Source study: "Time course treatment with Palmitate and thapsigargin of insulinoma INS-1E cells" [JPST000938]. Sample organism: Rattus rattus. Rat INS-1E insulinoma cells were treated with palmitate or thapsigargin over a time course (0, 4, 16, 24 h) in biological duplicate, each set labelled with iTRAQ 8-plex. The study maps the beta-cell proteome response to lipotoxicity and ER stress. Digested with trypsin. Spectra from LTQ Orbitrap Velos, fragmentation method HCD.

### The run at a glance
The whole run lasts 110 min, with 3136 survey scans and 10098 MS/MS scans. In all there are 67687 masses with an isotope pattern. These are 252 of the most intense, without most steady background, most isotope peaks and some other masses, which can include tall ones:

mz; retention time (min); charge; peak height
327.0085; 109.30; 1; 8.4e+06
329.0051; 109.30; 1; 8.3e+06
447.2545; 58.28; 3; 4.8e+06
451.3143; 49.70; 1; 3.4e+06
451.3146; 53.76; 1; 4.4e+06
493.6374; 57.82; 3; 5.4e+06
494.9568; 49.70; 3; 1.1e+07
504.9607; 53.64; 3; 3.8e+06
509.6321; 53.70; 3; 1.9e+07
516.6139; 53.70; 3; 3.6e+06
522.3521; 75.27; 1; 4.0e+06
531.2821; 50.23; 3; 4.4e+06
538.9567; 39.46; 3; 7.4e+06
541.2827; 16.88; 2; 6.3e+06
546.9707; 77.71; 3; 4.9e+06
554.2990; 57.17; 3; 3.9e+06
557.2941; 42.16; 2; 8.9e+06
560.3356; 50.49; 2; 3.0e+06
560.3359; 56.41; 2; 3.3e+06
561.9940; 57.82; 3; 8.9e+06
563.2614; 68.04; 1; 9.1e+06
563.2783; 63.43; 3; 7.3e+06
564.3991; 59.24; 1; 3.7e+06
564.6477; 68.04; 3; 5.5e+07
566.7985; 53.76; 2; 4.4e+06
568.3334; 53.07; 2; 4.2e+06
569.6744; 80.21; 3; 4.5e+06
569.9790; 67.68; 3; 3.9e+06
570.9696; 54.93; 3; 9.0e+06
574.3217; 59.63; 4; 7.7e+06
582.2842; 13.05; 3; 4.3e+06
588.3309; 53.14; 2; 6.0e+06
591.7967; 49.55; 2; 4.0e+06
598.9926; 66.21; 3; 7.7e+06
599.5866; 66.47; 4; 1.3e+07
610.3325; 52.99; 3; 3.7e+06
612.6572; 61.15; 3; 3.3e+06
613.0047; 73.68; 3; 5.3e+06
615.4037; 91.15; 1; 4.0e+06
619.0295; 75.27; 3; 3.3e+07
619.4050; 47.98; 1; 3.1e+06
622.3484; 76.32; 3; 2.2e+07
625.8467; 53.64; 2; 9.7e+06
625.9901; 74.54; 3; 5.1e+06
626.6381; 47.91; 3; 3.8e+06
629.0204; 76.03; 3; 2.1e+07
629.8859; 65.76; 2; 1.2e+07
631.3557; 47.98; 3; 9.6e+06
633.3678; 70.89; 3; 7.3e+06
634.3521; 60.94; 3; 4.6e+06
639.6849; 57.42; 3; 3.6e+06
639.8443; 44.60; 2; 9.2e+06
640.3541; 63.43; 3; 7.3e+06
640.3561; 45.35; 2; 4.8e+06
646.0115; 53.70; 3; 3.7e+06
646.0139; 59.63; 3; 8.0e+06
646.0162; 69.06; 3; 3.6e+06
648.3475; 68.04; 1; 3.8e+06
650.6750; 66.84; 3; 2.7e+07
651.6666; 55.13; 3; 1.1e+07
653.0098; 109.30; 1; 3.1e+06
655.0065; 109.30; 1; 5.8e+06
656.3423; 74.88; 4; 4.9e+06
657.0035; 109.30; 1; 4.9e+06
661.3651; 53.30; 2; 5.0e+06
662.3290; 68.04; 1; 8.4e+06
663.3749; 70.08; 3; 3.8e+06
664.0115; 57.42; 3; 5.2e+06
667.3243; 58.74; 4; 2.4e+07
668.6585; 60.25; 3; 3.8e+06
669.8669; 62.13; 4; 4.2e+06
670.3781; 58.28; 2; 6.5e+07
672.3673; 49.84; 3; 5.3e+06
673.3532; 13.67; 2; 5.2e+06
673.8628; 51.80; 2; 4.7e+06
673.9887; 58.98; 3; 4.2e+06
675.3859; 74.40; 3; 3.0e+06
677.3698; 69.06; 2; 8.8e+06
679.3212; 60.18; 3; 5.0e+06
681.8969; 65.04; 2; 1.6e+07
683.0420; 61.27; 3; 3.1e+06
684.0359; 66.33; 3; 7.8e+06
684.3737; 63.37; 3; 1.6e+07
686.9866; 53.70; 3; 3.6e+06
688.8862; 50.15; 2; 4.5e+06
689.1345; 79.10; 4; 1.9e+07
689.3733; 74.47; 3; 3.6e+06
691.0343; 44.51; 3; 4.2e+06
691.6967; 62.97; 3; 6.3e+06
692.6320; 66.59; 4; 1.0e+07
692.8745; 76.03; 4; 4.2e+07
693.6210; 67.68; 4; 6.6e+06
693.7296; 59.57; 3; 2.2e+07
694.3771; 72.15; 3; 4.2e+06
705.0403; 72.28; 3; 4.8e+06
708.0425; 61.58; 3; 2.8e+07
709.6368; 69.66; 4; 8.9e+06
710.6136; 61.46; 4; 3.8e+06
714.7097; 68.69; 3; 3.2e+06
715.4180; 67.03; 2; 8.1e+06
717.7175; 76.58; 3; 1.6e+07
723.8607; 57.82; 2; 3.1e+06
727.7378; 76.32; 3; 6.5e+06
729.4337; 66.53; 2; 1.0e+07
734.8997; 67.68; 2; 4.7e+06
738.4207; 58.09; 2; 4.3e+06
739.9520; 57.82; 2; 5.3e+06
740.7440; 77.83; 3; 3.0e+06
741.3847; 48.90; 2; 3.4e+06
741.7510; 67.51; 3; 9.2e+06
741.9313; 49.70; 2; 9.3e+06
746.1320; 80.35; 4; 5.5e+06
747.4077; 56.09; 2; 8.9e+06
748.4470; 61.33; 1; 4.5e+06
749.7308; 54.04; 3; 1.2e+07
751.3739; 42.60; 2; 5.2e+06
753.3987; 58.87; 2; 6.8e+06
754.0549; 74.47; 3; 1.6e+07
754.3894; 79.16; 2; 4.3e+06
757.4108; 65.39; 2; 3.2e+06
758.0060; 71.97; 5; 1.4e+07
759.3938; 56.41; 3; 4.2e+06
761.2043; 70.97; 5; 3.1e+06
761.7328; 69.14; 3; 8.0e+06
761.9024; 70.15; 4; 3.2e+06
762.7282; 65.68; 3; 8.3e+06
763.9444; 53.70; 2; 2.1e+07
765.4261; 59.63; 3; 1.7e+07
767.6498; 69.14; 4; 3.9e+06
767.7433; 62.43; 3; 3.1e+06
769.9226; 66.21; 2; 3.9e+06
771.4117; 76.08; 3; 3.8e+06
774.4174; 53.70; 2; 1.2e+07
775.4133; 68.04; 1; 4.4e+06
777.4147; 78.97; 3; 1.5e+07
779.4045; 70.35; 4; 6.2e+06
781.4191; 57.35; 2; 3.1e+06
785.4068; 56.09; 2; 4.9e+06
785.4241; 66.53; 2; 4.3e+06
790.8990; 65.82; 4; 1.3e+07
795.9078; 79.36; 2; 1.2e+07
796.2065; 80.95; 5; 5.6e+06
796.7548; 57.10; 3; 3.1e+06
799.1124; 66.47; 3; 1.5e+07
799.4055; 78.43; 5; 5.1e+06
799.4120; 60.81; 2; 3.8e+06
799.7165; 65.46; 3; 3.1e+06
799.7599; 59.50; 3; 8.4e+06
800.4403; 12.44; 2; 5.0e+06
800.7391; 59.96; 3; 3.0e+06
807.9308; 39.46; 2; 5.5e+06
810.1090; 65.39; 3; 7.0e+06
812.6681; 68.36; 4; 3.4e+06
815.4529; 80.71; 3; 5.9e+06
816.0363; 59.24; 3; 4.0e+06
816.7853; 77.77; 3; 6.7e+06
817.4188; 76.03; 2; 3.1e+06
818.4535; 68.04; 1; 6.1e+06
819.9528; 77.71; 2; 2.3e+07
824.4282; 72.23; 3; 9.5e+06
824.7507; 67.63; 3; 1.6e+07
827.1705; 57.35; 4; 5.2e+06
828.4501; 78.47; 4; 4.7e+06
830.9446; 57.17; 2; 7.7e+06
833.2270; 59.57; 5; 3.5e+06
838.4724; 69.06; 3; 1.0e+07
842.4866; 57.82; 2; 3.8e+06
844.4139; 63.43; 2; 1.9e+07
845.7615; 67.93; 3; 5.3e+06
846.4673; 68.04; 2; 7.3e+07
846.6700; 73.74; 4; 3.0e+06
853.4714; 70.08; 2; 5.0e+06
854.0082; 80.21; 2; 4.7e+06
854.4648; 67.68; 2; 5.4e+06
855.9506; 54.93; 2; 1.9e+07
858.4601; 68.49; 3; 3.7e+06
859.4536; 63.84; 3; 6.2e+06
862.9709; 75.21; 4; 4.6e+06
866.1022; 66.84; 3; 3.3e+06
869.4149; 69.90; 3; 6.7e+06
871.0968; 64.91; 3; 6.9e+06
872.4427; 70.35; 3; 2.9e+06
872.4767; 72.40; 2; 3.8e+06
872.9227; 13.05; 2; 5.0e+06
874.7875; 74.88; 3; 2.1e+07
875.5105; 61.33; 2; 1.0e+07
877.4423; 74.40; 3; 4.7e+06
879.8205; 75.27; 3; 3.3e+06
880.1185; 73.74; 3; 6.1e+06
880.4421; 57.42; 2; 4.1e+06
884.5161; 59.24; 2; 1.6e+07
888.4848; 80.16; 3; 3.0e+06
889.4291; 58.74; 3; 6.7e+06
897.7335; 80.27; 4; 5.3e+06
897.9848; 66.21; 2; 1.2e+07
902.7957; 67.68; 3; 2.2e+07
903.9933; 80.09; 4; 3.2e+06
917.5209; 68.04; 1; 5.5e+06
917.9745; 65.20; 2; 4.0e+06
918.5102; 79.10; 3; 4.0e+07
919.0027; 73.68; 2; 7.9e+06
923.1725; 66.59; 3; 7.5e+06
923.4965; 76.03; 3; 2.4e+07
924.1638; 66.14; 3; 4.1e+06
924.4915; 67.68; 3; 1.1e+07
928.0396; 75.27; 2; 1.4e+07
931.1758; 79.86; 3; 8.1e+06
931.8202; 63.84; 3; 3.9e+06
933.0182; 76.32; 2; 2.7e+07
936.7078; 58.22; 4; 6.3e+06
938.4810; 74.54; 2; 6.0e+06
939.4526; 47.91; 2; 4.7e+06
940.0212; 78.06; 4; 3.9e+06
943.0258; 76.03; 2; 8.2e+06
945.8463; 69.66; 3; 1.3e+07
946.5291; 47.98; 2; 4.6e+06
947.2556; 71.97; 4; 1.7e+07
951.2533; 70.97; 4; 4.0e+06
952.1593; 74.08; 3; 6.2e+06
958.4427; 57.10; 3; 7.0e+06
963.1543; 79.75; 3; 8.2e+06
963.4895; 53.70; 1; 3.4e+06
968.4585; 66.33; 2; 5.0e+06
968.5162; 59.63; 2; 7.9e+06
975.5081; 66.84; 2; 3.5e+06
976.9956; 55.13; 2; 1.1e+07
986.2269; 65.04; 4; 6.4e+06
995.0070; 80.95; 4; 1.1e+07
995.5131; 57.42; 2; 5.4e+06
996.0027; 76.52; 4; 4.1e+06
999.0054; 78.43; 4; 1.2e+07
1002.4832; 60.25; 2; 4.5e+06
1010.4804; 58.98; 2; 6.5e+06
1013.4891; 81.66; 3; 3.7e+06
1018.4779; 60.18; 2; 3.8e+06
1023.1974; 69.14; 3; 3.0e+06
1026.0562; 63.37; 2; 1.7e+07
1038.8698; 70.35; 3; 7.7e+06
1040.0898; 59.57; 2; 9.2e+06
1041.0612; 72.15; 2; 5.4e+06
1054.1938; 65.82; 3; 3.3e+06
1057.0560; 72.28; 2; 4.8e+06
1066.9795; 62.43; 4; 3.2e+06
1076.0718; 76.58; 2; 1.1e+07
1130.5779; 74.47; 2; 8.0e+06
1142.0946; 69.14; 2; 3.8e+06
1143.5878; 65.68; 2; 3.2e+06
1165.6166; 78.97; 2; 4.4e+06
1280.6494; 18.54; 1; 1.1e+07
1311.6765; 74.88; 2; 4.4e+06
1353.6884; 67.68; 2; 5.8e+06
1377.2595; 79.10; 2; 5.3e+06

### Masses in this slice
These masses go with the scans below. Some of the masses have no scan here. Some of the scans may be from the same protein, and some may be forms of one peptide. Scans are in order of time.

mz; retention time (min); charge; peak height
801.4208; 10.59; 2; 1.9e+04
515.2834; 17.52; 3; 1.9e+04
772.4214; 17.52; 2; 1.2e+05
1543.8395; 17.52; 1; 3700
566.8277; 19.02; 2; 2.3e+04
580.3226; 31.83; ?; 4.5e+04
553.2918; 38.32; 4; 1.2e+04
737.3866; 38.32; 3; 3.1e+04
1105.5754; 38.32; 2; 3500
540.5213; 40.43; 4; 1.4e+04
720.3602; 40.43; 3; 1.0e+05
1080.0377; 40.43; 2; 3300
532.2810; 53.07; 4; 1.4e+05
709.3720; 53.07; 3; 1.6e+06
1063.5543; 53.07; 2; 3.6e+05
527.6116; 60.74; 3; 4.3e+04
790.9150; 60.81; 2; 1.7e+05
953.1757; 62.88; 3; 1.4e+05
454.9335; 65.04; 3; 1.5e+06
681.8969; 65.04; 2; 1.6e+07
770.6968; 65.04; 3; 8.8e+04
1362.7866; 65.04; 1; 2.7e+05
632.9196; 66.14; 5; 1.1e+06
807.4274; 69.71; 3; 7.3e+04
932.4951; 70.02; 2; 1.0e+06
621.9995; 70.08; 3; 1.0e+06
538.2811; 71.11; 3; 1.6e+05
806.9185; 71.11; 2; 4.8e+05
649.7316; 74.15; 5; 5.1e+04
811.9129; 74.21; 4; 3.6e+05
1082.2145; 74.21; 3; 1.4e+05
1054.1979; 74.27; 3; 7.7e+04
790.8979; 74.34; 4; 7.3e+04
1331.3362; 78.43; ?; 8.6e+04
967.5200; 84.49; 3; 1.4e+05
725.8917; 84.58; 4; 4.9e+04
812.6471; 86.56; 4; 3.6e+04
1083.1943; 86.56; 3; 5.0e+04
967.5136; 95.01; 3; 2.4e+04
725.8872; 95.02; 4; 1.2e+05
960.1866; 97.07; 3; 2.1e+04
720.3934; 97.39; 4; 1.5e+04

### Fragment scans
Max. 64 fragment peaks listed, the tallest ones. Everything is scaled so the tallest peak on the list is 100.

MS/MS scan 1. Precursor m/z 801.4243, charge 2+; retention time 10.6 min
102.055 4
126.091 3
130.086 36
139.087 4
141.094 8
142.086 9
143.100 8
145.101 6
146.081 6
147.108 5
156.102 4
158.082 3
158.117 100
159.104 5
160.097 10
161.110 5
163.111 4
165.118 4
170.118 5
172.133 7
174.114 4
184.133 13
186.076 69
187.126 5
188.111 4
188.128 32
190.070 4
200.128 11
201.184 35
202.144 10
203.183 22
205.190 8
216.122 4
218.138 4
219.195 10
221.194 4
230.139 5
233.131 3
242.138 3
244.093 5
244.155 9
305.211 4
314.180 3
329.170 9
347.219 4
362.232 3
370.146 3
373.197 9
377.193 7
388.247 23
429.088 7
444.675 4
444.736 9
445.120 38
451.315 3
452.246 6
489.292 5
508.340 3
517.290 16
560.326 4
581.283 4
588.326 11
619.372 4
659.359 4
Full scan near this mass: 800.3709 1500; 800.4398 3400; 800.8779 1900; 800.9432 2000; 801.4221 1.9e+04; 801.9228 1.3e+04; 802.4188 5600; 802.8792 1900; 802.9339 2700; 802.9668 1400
Possible peptides: unknown

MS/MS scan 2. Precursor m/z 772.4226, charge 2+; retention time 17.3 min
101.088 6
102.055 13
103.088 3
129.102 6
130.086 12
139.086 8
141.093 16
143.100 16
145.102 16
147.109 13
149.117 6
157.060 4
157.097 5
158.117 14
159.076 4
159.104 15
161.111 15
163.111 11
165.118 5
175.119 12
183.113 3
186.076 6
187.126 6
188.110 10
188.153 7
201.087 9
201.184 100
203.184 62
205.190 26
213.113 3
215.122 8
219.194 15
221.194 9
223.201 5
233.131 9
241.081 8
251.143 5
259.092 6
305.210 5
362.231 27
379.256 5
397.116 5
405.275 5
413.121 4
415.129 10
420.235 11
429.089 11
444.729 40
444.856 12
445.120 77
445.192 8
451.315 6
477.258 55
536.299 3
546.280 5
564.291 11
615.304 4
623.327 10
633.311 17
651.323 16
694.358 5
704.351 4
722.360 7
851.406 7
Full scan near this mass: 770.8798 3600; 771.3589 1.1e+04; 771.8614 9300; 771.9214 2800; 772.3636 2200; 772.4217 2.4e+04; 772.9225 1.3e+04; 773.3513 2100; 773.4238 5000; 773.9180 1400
Possible peptides:
1. (+304.21)-GDSSAEELK(+304.21) | 0.99
Protein: Large ribosomal subunit protein eL13 (Rpl13, P41123, Rattus norvegicus)
Ions assigned: 102.055 (immonium E), 305.210 (intact tag), 362.231 (b1), 451.315 (y1), 477.258 (b2), 536.299 (a3), 546.280 (b3-H2O), 564.291 (b3), 623.327 (a4), 633.311 (b4-H2O), 651.323 (b4), 694.358 (a5), 704.351 (b5-H2O), 722.360 (b5), 851.406 (b6)

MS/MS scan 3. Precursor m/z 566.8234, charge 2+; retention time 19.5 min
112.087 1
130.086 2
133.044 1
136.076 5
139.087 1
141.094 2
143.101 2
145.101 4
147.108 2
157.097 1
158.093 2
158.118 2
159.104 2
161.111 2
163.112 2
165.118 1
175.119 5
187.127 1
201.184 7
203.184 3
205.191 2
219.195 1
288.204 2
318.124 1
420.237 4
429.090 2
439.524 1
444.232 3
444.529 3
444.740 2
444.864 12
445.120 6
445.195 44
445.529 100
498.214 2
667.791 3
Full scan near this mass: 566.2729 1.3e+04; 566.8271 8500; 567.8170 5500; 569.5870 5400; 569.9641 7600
Possible peptides: unassigned

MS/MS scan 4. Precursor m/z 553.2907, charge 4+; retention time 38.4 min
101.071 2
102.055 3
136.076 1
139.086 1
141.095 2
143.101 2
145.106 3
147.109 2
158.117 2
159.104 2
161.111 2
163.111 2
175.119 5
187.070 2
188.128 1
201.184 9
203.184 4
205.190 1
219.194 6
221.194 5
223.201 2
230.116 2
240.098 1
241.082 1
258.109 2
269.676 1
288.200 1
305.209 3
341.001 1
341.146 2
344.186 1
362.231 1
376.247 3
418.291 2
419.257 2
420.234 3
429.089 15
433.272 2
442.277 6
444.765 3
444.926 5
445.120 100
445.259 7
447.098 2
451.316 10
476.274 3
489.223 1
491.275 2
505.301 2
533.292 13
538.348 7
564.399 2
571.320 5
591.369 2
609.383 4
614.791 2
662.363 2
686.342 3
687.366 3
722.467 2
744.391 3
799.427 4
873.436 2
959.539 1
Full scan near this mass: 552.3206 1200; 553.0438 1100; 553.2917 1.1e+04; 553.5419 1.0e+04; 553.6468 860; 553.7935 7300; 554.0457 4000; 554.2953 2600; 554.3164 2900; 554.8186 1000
Possible peptides:
1. (+304.21)-GGGGPGGEQETQELASK(+304.21) | 0.99
Protein: Transcriptional regulator protein Pur-beta (Purb, Q68A21, Rattus norvegicus)
Ions assigned: 101.071 (immonium Q), 102.055 (immonium E), 269.676 (y2 2+), 305.209 (intact tag), 362.231 (b1), 419.257 (b2), 451.316 (y1), 476.274 (b3), 505.301 (a4), 533.292 (b4), 538.348 (y2), 591.369 (y3-H2O), 609.383 (y3), 687.366 (b6), 722.467 (y4), 744.391 (b7), 873.436 (b8)

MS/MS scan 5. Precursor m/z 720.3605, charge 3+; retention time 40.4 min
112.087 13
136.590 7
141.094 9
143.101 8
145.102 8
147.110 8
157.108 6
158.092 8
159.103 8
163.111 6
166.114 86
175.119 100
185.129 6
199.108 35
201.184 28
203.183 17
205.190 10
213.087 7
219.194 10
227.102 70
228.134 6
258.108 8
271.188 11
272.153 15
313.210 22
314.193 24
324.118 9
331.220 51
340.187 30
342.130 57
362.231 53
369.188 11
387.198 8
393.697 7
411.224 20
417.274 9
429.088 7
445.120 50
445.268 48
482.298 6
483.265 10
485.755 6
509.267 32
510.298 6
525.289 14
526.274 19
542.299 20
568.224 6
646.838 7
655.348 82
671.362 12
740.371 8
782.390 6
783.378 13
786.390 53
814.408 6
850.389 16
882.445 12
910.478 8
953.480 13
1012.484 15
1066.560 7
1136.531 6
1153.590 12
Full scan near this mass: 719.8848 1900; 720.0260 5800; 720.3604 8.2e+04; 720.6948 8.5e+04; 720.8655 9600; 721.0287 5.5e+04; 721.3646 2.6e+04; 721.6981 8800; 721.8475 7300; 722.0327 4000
Possible peptides:
1. (+304.21)-GM(+15.99)PEDPELAVQEPDRR | 0.99
Protein: Solute carrier family 25 member 44 (Slc25a44, A6J675, Rattus norvegicus)
Ions assigned: 112.087 (immonium R-NH3), 157.108 (y1-H2O), 158.092 (y1-NH3), 166.114 (y2 2+), 175.119 (y1), 185.129 (internal LA), 199.108 (internal PE-CO), 213.087 (internal DP), 227.102 (internal PE), 228.134 (internal VQ), 258.108 (internal QE), 272.153 (y4 2+), 313.210 (y2-H2O), 314.193 (y2-NH3), 324.118 (internal PED-H2O), 331.220 (y2), 340.187 (internal PEL), 342.130 (internal PED), 362.231 (b1), 369.188 (internal PDR), 411.224 (internal PELA), 445.268 (b2-CH4SO), 485.755 (y8 2+), 509.267 (b2), 510.298 (internal PELAV), 525.289 (y4-H2O), 526.274 (y4-NH3), 542.299 (y9 2+), 568.224 (internal PEDPE), 646.838 (y11-NH3 2+), 655.348 (y11 2+), 671.362 (b4-CH4SO), 782.390 (y6-H2O), 783.378 (y6-NH3), 786.390 (b5-CH4SO), 850.389 (b5), 882.445 (y7-NH3), 953.480 (y8-NH3), 1012.484 (b7-CH4SO), 1066.560 (y9-NH3)

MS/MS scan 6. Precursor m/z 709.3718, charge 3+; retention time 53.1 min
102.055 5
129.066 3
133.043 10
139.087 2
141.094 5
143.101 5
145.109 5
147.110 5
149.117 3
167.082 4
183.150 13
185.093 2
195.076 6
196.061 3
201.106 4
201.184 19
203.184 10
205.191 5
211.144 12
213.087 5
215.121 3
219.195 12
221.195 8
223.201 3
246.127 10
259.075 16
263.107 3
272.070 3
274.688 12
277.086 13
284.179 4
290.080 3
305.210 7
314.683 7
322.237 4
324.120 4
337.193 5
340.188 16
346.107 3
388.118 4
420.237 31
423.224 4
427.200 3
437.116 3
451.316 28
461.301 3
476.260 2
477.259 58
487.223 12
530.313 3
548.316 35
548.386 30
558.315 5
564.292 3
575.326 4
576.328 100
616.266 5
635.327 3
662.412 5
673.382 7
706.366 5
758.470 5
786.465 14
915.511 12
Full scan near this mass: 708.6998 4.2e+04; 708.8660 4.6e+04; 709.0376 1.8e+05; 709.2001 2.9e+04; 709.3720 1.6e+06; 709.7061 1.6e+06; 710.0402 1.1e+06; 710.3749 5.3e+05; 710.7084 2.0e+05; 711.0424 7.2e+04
Possible peptides:
1. (+304.21)-DGVPLEM(+15.99)EC(+57.02)INPK(+304.21) | 0.99
Protein: Copine-2 (Cpne2, F1M1L9, Rattus norvegicus)
Ions assigned: 102.055 (immonium E), 133.043 (immonium C(cam)), 183.150 (internal PL-CO), 211.144 (internal PL), 259.075 (internal EM(+15.99)-H2O), 272.070 (internal EC(+57.02)-H2O), 274.688 (y2 2+), 277.086 (internal EM(+15.99)), 290.080 (internal EC(+57.02)), 305.210 (intact tag), 340.188 (internal PLE), 420.237 (b1), 437.116 (internal M(+15.99)EC(+57.02)), 451.316 (y1), 477.259 (b2), 487.223 (internal PLEM(+15.99)), 558.315 (b3-H2O), 576.328 (b3), 616.266 (internal PLEM(+15.99)E), 662.412 (y3), 673.382 (b4), 758.470 (y4-NH3), 786.465 (b5), 915.511 (b6)

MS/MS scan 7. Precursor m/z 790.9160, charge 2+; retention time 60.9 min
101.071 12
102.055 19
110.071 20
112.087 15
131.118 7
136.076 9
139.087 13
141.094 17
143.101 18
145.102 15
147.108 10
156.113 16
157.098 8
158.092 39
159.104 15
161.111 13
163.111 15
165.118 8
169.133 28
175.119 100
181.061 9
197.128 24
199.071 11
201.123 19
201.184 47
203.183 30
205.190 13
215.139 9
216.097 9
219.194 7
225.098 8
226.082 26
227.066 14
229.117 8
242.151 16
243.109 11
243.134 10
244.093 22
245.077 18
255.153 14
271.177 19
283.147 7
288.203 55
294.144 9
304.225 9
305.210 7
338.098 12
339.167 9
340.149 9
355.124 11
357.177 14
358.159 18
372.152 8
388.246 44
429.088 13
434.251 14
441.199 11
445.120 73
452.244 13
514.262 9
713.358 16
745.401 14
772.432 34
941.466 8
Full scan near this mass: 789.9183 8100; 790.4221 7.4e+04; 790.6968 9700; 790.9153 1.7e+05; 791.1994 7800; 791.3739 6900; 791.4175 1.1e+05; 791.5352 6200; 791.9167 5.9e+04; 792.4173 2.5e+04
Possible peptides:
1. (+304.21)-M(+15.99)IEDLQNELR | 0.90
Protein: Structural maintenance of chromosomes protein 5 (Smc5, A0ABK0LTW9, Rattus norvegicus)
Ions assigned: 101.071 (immonium Q), 102.055 (immonium E), 112.087 (immonium R-NH3), 158.092 (y1-NH3), 175.119 (y1), 271.177 (y2-NH3), 288.203 (y2), 305.210 (intact tag), 340.149 (internal IED-H2O), 357.177 (internal DLQ), 358.159 (internal IED), 372.152 (internal QNE), 452.244 (b1), 514.262 (y4-NH3), 745.401 (b4-CH4SO), 772.432 (y6)

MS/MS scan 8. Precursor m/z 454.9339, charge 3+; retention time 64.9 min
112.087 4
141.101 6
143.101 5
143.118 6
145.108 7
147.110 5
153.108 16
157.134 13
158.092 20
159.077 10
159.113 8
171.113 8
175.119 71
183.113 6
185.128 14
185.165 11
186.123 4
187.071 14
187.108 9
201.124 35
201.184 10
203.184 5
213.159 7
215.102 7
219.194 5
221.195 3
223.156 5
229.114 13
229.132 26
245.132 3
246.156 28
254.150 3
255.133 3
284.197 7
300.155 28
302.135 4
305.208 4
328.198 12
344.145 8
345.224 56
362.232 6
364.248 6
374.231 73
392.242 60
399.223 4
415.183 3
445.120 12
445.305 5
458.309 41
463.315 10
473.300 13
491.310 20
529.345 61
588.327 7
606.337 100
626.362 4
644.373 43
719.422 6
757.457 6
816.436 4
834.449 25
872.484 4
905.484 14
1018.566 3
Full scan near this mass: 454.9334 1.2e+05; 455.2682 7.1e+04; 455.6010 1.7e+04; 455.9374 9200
Possible peptides:
1. (+304.21)-SVDLDALVAR | 0.99
Protein: CD2-associated protein (Cd2ap, F1LRS8, Rattus norvegicus)
Ions assigned: 112.087 (immonium R-NH3), 143.118 (internal VA-CO), 157.134 (internal AL-CO), 158.092 (y1-NH3), 159.077 (internal DA-CO), 171.113 (internal VA), 175.119 (y1), 185.128 (internal AL), 185.165 (internal LV-CO), 187.071 (internal DA), 187.108 (internal VD-CO), 201.124 (internal DL-CO), 213.159 (internal LV), 215.102 (internal VD), 229.114 (internal DL), 229.132 (y2-NH3), 246.156 (y2), 284.197 (internal ALV), 300.155 (internal LDA), 305.208 (intact tag), 328.198 (y3-NH3), 344.145 (internal DLD), 345.224 (y3), 364.248 (a1), 392.242 (b1), 399.223 (internal DALV), 415.183 (internal DLDA), 458.309 (y4), 463.315 (a2), 473.300 (b2-H2O), 491.310 (b2), 529.345 (y5), 588.327 (b3-H2O), 606.337 (b3), 626.362 (y6-H2O), 644.373 (y6), 719.422 (b4), 757.457 (y7), 816.436 (b5-H2O), 834.449 (b5), 872.484 (y8), 905.484 (b6), 1018.566 (b7)

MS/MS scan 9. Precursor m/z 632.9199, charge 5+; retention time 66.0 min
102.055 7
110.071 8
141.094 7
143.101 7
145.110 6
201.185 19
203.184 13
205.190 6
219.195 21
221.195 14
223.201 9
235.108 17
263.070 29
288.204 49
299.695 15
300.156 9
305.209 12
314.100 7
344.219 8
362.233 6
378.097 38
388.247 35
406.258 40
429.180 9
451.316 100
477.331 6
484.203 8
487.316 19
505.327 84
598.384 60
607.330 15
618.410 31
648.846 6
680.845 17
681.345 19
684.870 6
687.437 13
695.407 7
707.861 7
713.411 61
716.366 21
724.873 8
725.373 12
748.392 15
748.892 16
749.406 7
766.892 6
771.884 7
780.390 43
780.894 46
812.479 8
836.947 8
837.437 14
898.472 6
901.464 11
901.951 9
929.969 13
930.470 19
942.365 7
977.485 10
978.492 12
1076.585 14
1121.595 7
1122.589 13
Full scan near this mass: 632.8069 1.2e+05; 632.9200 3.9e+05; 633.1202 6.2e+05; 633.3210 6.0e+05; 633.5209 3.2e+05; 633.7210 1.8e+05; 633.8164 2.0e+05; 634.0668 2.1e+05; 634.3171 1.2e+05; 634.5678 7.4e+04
Possible peptides:
1. (+304.21)-TVLSANADHM(+15.99)AQIEGLM(+15.99)DDVDFK(+304.21) | 0.99
Protein: Hypoxia up-regulated protein 1 (Hyou1, Q63617, Rattus norvegicus)
Ions assigned: 102.055 (immonium E), 110.071 (immonium H), 263.070 (internal M(+15.99)D), 299.695 (y2 2+), 300.156 (internal IEG), 305.209 (intact tag), 378.097 (internal M(+15.99)DD), 406.258 (b1), 451.316 (y1), 477.331 (a2), 484.203 (internal HM(+15.99)AQ), 487.316 (b2-H2O), 505.327 (b2), 598.384 (y2), 607.330 (b9 2+), 618.410 (b3), 680.845 (b10 2+), 681.345 (b10 2+ iso1), 687.437 (b4-H2O), 695.407 (y3-H2O), 713.411 (y3), 716.366 (b11 2+), 771.884 (b12-NH3 2+), 780.390 (b12 2+), 780.894 (b12 2+ iso1), 812.479 (y4), 929.969 (b15 2+), 930.470 (b15 2+ iso1), 1076.585 (b8)

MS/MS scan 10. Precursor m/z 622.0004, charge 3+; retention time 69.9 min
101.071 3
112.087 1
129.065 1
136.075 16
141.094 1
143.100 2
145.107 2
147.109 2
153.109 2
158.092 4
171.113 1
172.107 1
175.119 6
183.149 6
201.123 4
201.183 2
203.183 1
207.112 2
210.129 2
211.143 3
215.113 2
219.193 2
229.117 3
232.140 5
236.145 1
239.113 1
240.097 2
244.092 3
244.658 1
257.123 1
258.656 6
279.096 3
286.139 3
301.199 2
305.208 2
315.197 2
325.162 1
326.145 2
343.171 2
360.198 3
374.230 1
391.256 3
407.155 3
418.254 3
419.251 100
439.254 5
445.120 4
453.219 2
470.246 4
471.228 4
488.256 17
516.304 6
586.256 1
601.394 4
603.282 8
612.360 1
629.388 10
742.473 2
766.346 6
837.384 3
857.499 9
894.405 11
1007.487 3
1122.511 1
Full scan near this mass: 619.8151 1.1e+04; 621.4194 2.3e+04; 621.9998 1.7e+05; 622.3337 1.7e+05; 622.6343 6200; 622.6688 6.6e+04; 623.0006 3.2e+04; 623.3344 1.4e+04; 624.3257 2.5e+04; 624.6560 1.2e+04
Possible peptides:
1. (+304.21)-NPLLDLGAYDQQGR | 0.99
Protein: Nuclear pore membrane glycoprotein 210 (Nup210, P11654, Rattus norvegicus)
Ions assigned: 101.071 (immonium Q), 112.087 (immonium R-NH3), 129.065 (internal GA), 136.075 (immonium Y), 158.092 (y1-NH3), 171.113 (internal LG), 175.119 (y1), 183.149 (internal PL-CO), 201.123 (internal LD-CO), 211.143 (internal PL), 215.113 (y2-NH3), 229.117 (internal LD), 232.140 (y2), 244.092 (internal DQ), 257.123 (internal QQ), 279.096 (internal YD), 286.139 (internal DLG), 305.208 (intact tag), 343.171 (y3-NH3), 360.198 (y3), 391.256 (a1), 407.155 (internal YDQ), 419.251 (b1), 439.254 (internal PLLD), 470.246 (y4-H2O), 471.228 (y4-NH3), 488.256 (y4), 516.304 (b2), 586.256 (y5-NH3), 601.394 (a3), 603.282 (y5), 612.360 (b3-NH3), 629.388 (b3), 742.473 (b4), 766.346 (y6), 837.384 (y7), 857.499 (b5), 894.405 (y8), 1007.487 (y9), 1122.511 (y10)

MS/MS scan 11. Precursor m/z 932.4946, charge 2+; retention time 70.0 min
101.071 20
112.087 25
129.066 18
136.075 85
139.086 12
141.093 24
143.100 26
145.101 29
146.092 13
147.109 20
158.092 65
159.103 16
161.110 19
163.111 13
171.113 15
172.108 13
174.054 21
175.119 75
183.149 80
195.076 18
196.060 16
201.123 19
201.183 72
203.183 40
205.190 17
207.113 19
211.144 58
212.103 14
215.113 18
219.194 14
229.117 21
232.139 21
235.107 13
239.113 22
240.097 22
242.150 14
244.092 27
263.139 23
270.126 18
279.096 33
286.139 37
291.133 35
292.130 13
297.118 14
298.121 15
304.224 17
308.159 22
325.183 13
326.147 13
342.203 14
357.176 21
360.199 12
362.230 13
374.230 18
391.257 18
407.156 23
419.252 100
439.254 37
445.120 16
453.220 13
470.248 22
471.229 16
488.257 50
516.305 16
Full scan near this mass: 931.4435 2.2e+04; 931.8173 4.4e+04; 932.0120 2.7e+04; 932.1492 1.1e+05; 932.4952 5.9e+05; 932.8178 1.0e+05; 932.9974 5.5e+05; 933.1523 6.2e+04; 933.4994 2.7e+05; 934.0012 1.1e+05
Same neutral mass as scan 10, in a different charge state and at about the same time. Recurring here: that scan's b1, b2, y1, y2, y3 and y4.
Possible peptides:
1. (+304.21)-NPLLDLGAYDQQGR | 0.90
Protein: Nuclear pore membrane glycoprotein 210 (Nup210, P11654, Rattus norvegicus)
Ions assigned: 101.071 (immonium Q), 112.087 (immonium R-NH3), 136.075 (immonium Y), 158.092 (y1-NH3), 175.119 (y1), 215.113 (y2-NH3), 232.139 (y2), 242.150 (internal LGA), 286.139 (internal DLG), 292.130 (internal GAY), 342.203 (internal LLD), 357.176 (internal DLGA), 360.199 (y3), 391.257 (a1), 407.156 (internal YDQ), 419.252 (b1), 439.254 (internal PLLD), 470.248 (y4-H2O), 471.229 (y4-NH3), 488.257 (y4), 516.305 (b2)

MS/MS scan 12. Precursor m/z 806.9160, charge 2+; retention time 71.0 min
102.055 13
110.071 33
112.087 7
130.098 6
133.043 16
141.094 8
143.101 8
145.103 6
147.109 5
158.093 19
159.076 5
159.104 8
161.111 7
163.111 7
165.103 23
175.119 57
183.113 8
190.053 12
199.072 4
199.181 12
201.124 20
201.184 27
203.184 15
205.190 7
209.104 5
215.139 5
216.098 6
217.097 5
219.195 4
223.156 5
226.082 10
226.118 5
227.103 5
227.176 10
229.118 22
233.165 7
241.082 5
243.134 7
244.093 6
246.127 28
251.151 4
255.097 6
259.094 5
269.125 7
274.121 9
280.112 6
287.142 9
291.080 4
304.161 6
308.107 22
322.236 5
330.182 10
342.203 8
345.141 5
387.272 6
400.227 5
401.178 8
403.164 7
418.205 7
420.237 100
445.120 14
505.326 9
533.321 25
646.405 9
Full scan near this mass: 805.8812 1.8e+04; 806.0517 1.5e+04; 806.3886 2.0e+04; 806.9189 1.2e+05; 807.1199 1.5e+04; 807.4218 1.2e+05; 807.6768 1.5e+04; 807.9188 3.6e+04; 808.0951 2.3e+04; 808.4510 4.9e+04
Possible peptides:
1. (+304.21)-DLIFC(+57.02)LENER | 0.99
Protein: TATA-box binding protein associated factor 4 (Taf4, A0A0G2K849, Rattus norvegicus)
Ions assigned: 102.055 (immonium E), 112.087 (immonium R-NH3), 133.043 (immonium C(cam)), 158.093 (y1-NH3), 175.119 (y1), 304.161 (y2), 401.178 (y3-NH3), 403.164 (internal C(+57.02)LE), 418.205 (y3), 420.237 (b1), 505.326 (a2), 533.321 (b2), 646.405 (b3)

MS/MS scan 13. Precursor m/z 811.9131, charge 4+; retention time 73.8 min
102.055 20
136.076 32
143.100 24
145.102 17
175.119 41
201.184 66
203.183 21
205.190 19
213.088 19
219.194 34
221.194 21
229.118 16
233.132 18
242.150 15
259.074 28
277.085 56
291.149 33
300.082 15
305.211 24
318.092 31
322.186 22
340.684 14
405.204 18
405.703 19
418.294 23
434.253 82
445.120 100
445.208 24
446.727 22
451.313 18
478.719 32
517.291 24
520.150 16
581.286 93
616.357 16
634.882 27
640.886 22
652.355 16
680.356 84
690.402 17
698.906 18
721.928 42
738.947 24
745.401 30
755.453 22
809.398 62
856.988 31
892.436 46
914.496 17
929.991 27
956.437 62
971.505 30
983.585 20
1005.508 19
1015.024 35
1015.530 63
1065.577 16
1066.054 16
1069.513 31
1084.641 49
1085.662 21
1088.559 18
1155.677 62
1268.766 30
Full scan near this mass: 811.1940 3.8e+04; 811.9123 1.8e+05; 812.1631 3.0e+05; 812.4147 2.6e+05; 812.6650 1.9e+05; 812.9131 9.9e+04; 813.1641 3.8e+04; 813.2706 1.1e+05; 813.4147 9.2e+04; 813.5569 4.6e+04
Possible peptides:
1. (+304.21)-EM(+15.99)VEM(+15.99)LFSDDSDLQLATTQK(+304.21)FR | 0.99
Protein: Importin subunit alpha (Kpna6, Q3KR98, Rattus norvegicus)
Ions assigned: 102.055 (immonium E), 175.119 (y1), 229.118 (internal VE), 242.150 (internal LQ), 259.074 (internal EM(+15.99)-H2O), 277.085 (internal EM(+15.99)), 300.082 (internal SDD-H2O), 305.211 (intact tag), 318.092 (internal SDD), 322.186 (y2), 434.253 (b1), 517.291 (b2-CH4SO), 581.286 (b2), 616.357 (b3-CH4SO), 634.882 (y8 2+), 652.355 (a3), 680.356 (b3), 690.402 (y9-NH3 2+), 698.906 (y9 2+), 745.401 (b4-CH4SO), 755.453 (y10 2+), 809.398 (b4), 892.436 (b5-CH4SO), 956.437 (b5), 971.505 (y14 2+), 983.585 (y5), 1005.508 (b6-CH4SO), 1015.024 (y15 2+), 1015.530 (y15 2+ iso1), 1069.513 (b6), 1084.641 (y6), 1085.662 (y6 iso1), 1088.559 (y16 2+), 1155.677 (y7), 1268.766 (y8)

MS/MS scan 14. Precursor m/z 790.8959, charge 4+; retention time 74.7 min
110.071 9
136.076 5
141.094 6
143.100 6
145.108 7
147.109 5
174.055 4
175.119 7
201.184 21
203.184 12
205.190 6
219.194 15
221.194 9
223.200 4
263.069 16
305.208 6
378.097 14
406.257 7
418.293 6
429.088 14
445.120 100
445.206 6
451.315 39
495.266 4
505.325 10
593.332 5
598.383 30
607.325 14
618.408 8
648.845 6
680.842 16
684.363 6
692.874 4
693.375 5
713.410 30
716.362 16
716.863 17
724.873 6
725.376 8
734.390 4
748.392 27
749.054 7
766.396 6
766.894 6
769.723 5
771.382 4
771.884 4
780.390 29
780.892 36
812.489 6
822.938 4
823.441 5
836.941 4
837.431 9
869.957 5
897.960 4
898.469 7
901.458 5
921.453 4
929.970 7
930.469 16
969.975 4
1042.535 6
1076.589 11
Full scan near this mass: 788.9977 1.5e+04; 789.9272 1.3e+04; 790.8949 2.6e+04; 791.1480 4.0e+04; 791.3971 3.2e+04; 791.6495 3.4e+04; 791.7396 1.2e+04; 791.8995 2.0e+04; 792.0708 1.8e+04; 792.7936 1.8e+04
Same neutral mass as scan 9, in a different charge state, but 9 min later. Shared peaks include scan 9's b10 2+, b11 2+, b12 2+, b15 2+, y1, y2, y3 and y4.
Possible peptides:
1. (+304.21)-TVLSANADHM(+15.99)AQIEGLM(+15.99)DDVDFK(+304.21) | 0.99
Protein: Hypoxia up-regulated protein 1 (Hyou1, Q63617, Rattus norvegicus)
Ions assigned: 110.071 (immonium H), 305.208 (intact tag), 378.097 (internal M(+15.99)DD), 406.257 (b1), 451.315 (y1), 505.325 (b2), 598.383 (y2), 607.325 (b9 2+), 618.408 (b3), 680.842 (b10 2+), 713.410 (y3), 716.362 (b11 2+), 716.863 (b11 2+ iso1), 771.382 (b12-H2O 2+), 771.884 (b12-NH3 2+), 780.390 (b12 2+), 780.892 (b12 2+ iso1), 812.489 (y4), 836.941 (b13 2+), 901.458 (b14 2+), 921.453 (b15-NH3 2+), 929.970 (b15 2+), 930.469 (b15 2+ iso1), 1042.535 (y6), 1076.589 (b8)

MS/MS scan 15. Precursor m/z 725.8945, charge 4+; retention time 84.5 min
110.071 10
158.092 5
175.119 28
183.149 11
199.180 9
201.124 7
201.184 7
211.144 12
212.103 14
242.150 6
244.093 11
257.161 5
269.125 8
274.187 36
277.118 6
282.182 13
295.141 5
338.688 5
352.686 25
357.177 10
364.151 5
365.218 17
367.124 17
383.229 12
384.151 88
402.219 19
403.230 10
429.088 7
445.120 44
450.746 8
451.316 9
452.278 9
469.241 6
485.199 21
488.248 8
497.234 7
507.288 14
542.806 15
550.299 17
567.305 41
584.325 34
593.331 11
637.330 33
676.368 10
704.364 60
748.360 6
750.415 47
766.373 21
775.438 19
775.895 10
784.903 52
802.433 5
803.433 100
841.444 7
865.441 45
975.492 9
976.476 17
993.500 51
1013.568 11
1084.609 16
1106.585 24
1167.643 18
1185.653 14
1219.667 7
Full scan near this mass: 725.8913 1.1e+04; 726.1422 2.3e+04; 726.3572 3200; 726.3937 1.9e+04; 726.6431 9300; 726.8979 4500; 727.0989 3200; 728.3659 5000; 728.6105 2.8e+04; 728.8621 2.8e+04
Possible peptides:
1. (+304.21)-FDHVPLATPNGDILIQDLSFEVR | 0.90
Protein: ATP-binding cassette sub-family D member 3 (Abcd3, P16970, Rattus norvegicus)
Ions assigned: 110.071 (immonium H), 158.092 (y1-NH3), 175.119 (y1), 183.149 (internal PL-CO), 201.124 (internal LS), 211.144 (internal PL), 212.103 (internal PN), 242.150 (internal IQ), 244.093 (internal QD), 257.161 (y2-NH3), 269.125 (internal PNG), 274.187 (y2), 277.118 (internal FE), 282.182 (internal PLA), 352.686 (b3 2+), 357.177 (internal IQD), 364.151 (internal SFE), 383.229 (internal PLAT), 384.151 (internal PNGD), 402.219 (b4 2+), 403.230 (y3), 450.746 (b5 2+), 452.278 (b1), 488.248 (y8-H2O 2+), 497.234 (internal PNGDI), 507.288 (b6 2+), 542.806 (b7 2+), 550.299 (y4), 567.305 (b2), 584.325 (b8-H2O 2+), 593.331 (b8 2+), 637.330 (y5), 676.368 (a3), 704.364 (b3), 750.415 (y6), 775.438 (a4), 775.895 (b12-H2O 2+), 784.903 (b12 2+), 803.433 (b4), 841.444 (b13 2+), 865.441 (y7), 975.492 (y8-H2O), 976.476 (y8-NH3), 993.500 (y8), 1013.568 (b6), 1084.609 (b7), 1106.585 (y9), 1185.653 (b8), 1219.667 (y10)

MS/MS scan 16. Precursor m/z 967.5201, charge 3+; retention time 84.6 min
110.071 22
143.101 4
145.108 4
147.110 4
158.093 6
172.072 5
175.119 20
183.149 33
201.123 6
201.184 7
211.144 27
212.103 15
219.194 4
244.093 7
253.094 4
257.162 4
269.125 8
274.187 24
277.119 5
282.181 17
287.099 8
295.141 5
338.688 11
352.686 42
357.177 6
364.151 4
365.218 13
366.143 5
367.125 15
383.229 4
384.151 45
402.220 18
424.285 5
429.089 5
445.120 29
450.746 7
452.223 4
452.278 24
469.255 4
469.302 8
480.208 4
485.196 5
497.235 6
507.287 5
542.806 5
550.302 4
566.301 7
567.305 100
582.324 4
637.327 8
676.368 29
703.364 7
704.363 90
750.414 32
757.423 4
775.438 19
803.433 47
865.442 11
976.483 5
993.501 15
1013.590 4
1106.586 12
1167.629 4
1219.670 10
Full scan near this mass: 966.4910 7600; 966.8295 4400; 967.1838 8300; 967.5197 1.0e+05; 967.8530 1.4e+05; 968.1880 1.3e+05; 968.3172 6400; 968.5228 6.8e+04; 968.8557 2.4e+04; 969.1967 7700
Same neutral mass as scan 15, in a different charge state and at about the same time. Shared peaks include scan 15's y2, y4, y5, y6, y7, y8, y9 and y10.
Possible peptides:
1. (+304.21)-FDHVPLATPNGDILIQDLSFEVR | 0.99
Protein: ATP-binding cassette sub-family D member 3 (Abcd3, P16970, Rattus norvegicus)
Ions assigned: 110.071 (immonium H), 158.093 (y1-NH3), 172.072 (internal NG), 175.119 (y1), 183.149 (internal PL-CO), 201.123 (internal LS), 211.144 (internal PL), 212.103 (internal PN), 244.093 (internal QD), 253.094 (internal DH), 257.162 (y2-NH3), 269.125 (internal PNG), 274.187 (y2), 277.119 (internal FE), 282.181 (internal PLA), 287.099 (internal NGD), 352.686 (b3 2+), 357.177 (internal IQD), 364.151 (internal SFE), 383.229 (internal PLAT), 384.151 (internal PNGD), 402.220 (b4 2+), 424.285 (a1), 450.746 (b5 2+), 452.278 (b1), 497.235 (internal PNGDI), 507.287 (b6 2+), 542.806 (b7 2+), 550.302 (y4), 567.305 (b2), 637.327 (y5), 676.368 (a3), 704.363 (b3), 750.414 (y6), 775.438 (a4), 803.433 (b4), 865.442 (y7), 976.483 (y8-NH3), 993.501 (y8), 1106.586 (y9), 1167.629 (y21 2+), 1219.670 (y10)

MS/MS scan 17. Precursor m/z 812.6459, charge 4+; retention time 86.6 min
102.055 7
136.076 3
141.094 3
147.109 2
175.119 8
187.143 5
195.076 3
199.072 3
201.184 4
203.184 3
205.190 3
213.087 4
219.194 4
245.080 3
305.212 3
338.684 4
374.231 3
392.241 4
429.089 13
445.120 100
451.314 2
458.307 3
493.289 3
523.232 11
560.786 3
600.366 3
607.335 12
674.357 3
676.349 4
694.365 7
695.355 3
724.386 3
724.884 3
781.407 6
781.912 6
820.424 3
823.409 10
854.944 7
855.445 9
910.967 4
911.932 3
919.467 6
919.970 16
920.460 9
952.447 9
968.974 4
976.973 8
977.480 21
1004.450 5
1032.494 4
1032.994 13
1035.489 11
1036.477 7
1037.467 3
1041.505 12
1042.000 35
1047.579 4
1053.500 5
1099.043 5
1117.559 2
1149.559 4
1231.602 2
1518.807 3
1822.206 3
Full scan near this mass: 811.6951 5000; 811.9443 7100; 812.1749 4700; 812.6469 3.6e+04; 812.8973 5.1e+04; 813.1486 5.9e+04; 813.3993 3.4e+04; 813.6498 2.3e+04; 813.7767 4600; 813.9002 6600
Possible peptides:
1. (+304.21)-STNSEETIEDEFNTVLLAVGRDSC(+57.02)TR | 0.99
Protein: Thioredoxin reductase 1, cytoplasmic (Txnrd1, O89049, Rattus norvegicus)
Ions assigned: 102.055 (immonium E), 175.119 (y1), 305.212 (intact tag), 392.241 (b1), 493.289 (b2), 523.232 (y4), 607.335 (b3), 676.349 (b4-H2O), 694.365 (b4), 724.386 (y13 2+), 724.884 (y13 2+ iso1), 781.407 (y14 2+), 781.912 (y14 2+ iso1), 823.409 (b5), 854.944 (y15 2+), 855.445 (y15 2+ iso1), 919.467 (y16 2+), 952.447 (b6), 976.973 (y17 2+), 1004.450 (y9-NH3), 1032.494 (y18-H2O 2+), 1032.994 (y18-NH3 2+), 1035.489 (b7-H2O), 1036.477 (b7-NH3), 1037.467 (b7-NH3 iso1), 1041.505 (y18 2+), 1053.500 (b7), 1149.559 (b8-NH3)

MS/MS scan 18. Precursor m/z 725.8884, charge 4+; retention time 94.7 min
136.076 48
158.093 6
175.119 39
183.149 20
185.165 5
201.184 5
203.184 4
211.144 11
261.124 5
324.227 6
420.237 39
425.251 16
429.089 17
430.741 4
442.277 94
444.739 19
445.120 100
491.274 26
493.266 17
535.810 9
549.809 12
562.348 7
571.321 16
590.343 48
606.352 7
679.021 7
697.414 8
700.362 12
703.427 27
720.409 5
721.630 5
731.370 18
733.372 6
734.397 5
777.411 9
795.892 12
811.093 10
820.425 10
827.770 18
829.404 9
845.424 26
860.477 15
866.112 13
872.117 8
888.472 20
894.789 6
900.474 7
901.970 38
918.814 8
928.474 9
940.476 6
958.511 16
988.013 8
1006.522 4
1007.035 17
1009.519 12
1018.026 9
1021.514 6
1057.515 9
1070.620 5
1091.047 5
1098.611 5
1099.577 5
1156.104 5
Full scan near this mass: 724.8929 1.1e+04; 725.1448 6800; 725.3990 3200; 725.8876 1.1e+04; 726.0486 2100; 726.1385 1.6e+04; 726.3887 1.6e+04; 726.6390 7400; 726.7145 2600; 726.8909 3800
Possible peptides: unknown

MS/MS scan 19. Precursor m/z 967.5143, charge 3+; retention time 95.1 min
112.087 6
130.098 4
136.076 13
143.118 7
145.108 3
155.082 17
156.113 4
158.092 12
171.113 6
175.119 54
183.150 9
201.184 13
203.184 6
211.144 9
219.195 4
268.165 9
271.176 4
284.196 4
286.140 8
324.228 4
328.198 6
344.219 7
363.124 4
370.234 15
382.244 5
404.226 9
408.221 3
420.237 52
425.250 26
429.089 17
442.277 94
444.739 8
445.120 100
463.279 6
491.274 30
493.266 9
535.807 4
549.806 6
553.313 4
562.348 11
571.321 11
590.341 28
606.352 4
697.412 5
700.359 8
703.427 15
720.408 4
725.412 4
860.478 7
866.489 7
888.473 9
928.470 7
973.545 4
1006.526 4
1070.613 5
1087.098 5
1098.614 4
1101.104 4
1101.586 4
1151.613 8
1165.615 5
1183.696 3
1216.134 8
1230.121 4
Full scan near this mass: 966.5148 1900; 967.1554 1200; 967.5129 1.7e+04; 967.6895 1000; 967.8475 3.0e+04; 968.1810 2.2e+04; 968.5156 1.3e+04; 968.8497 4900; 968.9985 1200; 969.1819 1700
Possible peptides: no peptide assigned

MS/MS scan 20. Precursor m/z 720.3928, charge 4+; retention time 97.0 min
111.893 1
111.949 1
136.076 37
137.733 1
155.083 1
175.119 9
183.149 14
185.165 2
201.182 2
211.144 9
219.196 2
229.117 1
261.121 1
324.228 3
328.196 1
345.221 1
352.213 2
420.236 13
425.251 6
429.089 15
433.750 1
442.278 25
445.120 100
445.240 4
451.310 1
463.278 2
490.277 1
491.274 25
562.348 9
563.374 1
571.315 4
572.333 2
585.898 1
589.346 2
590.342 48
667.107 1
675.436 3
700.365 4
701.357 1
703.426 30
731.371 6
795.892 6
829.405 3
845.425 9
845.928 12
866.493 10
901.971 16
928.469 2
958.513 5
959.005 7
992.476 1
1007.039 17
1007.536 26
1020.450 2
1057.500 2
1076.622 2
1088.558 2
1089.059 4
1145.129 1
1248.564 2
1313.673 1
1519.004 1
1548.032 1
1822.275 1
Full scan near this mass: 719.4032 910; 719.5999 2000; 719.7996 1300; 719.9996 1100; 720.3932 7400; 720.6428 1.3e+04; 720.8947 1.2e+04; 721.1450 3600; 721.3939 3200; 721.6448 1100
Possible peptides:
1. (+304.21)-DAVIYPILVEFTREVEEEPGLR | 0.99
Protein: Hypoxia up-regulated protein 1 (Hyou1, Q63617, Rattus norvegicus)
Ions assigned: 136.076 (immonium Y), 155.083 (internal PG), 175.119 (y1), 183.149 (internal PI-CO), 211.144 (internal PI), 229.117 (internal VE), 261.121 (internal YP), 324.228 (internal PIL), 328.196 (y3-NH3), 345.221 (y3), 420.236 (b1), 425.251 (y4-NH3), 442.278 (y4), 463.278 (a2), 491.274 (b2), 562.348 (a3), 571.315 (y5), 572.333 (b3-H2O), 590.342 (b3), 675.436 (a4), 700.365 (y6), 701.357 (y6 iso1), 703.426 (b4), 731.371 (y12 2+), 795.892 (y13 2+), 829.405 (y7), 845.425 (y14 2+), 845.928 (y14 2+ iso1), 866.493 (b5), 901.971 (y15 2+), 928.469 (y8), 958.513 (y16 2+), 959.005 (y16 2+ iso1), 1007.039 (y17 2+), 1007.536 (y17 2+ iso1), 1057.500 (y9), 1076.622 (b7), 1088.558 (y18 2+), 1089.059 (y18 2+ iso1), 1145.129 (y19 2+)

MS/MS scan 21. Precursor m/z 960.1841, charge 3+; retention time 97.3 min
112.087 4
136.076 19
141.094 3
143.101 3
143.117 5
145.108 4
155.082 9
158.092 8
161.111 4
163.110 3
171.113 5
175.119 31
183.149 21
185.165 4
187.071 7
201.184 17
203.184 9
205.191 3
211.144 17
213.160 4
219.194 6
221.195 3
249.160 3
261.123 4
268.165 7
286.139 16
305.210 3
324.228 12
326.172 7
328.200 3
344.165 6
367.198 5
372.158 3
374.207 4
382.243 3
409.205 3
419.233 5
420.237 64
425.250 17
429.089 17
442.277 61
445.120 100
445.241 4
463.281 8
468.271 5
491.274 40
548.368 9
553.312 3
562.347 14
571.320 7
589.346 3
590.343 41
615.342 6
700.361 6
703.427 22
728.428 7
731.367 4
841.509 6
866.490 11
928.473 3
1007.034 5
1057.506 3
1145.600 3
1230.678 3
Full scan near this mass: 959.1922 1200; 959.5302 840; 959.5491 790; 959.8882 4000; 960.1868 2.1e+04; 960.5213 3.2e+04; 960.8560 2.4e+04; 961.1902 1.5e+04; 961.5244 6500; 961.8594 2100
Same neutral mass as scan 20, in a different charge state and at about the same time. Shared peaks include scan 20's y1, y4, y5, y6, y8, y9, y12 2+ and y17 2+.
Possible peptides:
1. (+304.21)-DAVIYPILVEFTREVEEEPGLR | 0.99
Protein: Hypoxia up-regulated protein 1 (Hyou1, Q63617, Rattus norvegicus)
Ions assigned: 112.087 (immonium R-NH3), 136.076 (immonium Y), 143.117 (internal AV-CO), 155.082 (internal PG), 158.092 (y1-NH3), 171.113 (internal AV), 175.119 (y1), 183.149 (internal PI-CO), 185.165 (internal VI-CO), 211.144 (internal PI), 213.160 (internal VI), 261.123 (internal YP), 268.165 (internal PGL), 305.210 (intact tag), 324.228 (internal PIL), 328.200 (y3-NH3), 374.207 (internal IYP), 420.237 (b1), 425.250 (y4-NH3), 442.277 (y4), 463.281 (a2), 491.274 (b2), 553.312 (y5-H2O), 562.347 (a3), 571.320 (y5), 590.343 (b3), 700.361 (y6), 703.427 (b4), 731.367 (y12 2+), 866.490 (b5), 928.473 (y8), 1007.034 (y17 2+), 1057.506 (y9)

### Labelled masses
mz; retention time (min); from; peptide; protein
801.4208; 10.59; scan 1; unknown; -
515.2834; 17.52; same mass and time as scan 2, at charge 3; (+304.21)-GDSSAEELK(+304.21); Rpl13
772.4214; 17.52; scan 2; (+304.21)-GDSSAEELK(+304.21); Rpl13
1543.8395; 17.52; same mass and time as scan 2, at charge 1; (+304.21)-GDSSAEELK(+304.21); Rpl13
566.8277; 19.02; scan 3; unknown; -
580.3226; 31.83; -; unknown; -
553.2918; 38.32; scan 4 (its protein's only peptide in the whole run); (+304.21)-GGGGPGGEQETQELASK(+304.21); Purb (rests on one peptide)
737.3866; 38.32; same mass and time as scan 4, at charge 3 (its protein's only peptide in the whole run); (+304.21)-GGGGPGGEQETQELASK(+304.21); Purb (rests on one peptide)
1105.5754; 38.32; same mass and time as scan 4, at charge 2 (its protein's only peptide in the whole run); (+304.21)-GGGGPGGEQETQELASK(+304.21); Purb (rests on one peptide)
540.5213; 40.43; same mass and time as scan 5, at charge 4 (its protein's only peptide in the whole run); (+304.21)-GM(+15.99)PEDPELAVQEPDRR; Slc25a44 (rests on one peptide)
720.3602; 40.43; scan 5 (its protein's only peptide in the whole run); (+304.21)-GM(+15.99)PEDPELAVQEPDRR; Slc25a44 (rests on one peptide)
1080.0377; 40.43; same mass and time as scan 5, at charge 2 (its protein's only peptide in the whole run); (+304.21)-GM(+15.99)PEDPELAVQEPDRR; Slc25a44 (rests on one peptide)
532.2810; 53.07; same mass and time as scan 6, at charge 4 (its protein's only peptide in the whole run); (+304.21)-DGVPLEM(+15.99)EC(+57.02)INPK(+304.21); Cpne2 (rests on one peptide)
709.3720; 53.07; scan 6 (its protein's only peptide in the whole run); (+304.21)-DGVPLEM(+15.99)EC(+57.02)INPK(+304.21); Cpne2 (rests on one peptide)
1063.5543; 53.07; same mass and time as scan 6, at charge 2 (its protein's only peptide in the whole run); (+304.21)-DGVPLEM(+15.99)EC(+57.02)INPK(+304.21); Cpne2 (rests on one peptide)
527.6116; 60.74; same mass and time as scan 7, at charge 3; (+304.21)-M(+15.99)IEDLQNELR; Smc5
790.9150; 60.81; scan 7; (+304.21)-M(+15.99)IEDLQNELR; Smc5
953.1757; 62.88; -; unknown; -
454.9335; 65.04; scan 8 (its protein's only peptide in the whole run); (+304.21)-SVDLDALVAR; Cd2ap (rests on one peptide)
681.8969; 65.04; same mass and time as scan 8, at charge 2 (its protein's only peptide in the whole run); (+304.21)-SVDLDALVAR; Cd2ap (rests on one peptide)
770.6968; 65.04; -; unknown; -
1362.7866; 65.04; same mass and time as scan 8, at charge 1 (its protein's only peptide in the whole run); (+304.21)-SVDLDALVAR; Cd2ap (rests on one peptide)
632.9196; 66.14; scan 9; (+304.21)-TVLSANADHM(+15.99)AQIEGLM(+15.99)DDVDFK(+304.21); Hyou1
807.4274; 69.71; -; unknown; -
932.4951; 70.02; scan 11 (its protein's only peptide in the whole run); (+304.21)-NPLLDLGAYDQQGR; Nup210 (rests on one peptide)
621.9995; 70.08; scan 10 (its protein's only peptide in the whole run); (+304.21)-NPLLDLGAYDQQGR; Nup210 (rests on one peptide)
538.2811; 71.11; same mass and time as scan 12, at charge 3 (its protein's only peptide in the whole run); (+304.21)-DLIFC(+57.02)LENER; Taf4 (rests on one peptide)
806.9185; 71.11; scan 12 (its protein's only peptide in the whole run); (+304.21)-DLIFC(+57.02)LENER; Taf4 (rests on one peptide)
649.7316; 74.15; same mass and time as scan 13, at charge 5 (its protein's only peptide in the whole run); (+304.21)-EM(+15.99)VEM(+15.99)LFSDDSDLQLATTQK(+304.21)FR; Kpna6 (rests on one peptide)
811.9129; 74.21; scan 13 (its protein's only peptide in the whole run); (+304.21)-EM(+15.99)VEM(+15.99)LFSDDSDLQLATTQK(+304.21)FR; Kpna6 (rests on one peptide)
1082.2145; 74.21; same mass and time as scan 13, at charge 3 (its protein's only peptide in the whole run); (+304.21)-EM(+15.99)VEM(+15.99)LFSDDSDLQLATTQK(+304.21)FR; Kpna6 (rests on one peptide)
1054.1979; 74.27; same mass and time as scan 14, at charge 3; (+304.21)-TVLSANADHM(+15.99)AQIEGLM(+15.99)DDVDFK(+304.21); Hyou1
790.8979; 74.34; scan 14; (+304.21)-TVLSANADHM(+15.99)AQIEGLM(+15.99)DDVDFK(+304.21); Hyou1
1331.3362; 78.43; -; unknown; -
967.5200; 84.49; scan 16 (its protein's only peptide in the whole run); (+304.21)-FDHVPLATPNGDILIQDLSFEVR; Abcd3 (rests on one peptide)
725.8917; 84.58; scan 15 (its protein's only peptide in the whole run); (+304.21)-FDHVPLATPNGDILIQDLSFEVR; Abcd3 (rests on one peptide)
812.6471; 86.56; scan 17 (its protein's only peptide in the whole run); (+304.21)-STNSEETIEDEFNTVLLAVGRDSC(+57.02)TR; Txnrd1 (rests on one peptide)
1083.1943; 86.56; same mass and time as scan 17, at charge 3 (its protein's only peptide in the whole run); (+304.21)-STNSEETIEDEFNTVLLAVGRDSC(+57.02)TR; Txnrd1 (rests on one peptide)
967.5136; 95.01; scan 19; unknown; -
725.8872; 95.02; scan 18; unknown; -
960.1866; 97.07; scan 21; (+304.21)-DAVIYPILVEFTREVEEEPGLR; Hyou1
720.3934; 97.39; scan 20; (+304.21)-DAVIYPILVEFTREVEEEPGLR; Hyou1

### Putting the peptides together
- Scans 9, 14, 20 and 21: 2 peptides of Hypoxia up-regulated protein 1 (Hyou1, Q63617, Rattus norvegicus). These scans cover residues 318-340 and 439-460 of its 999 residues.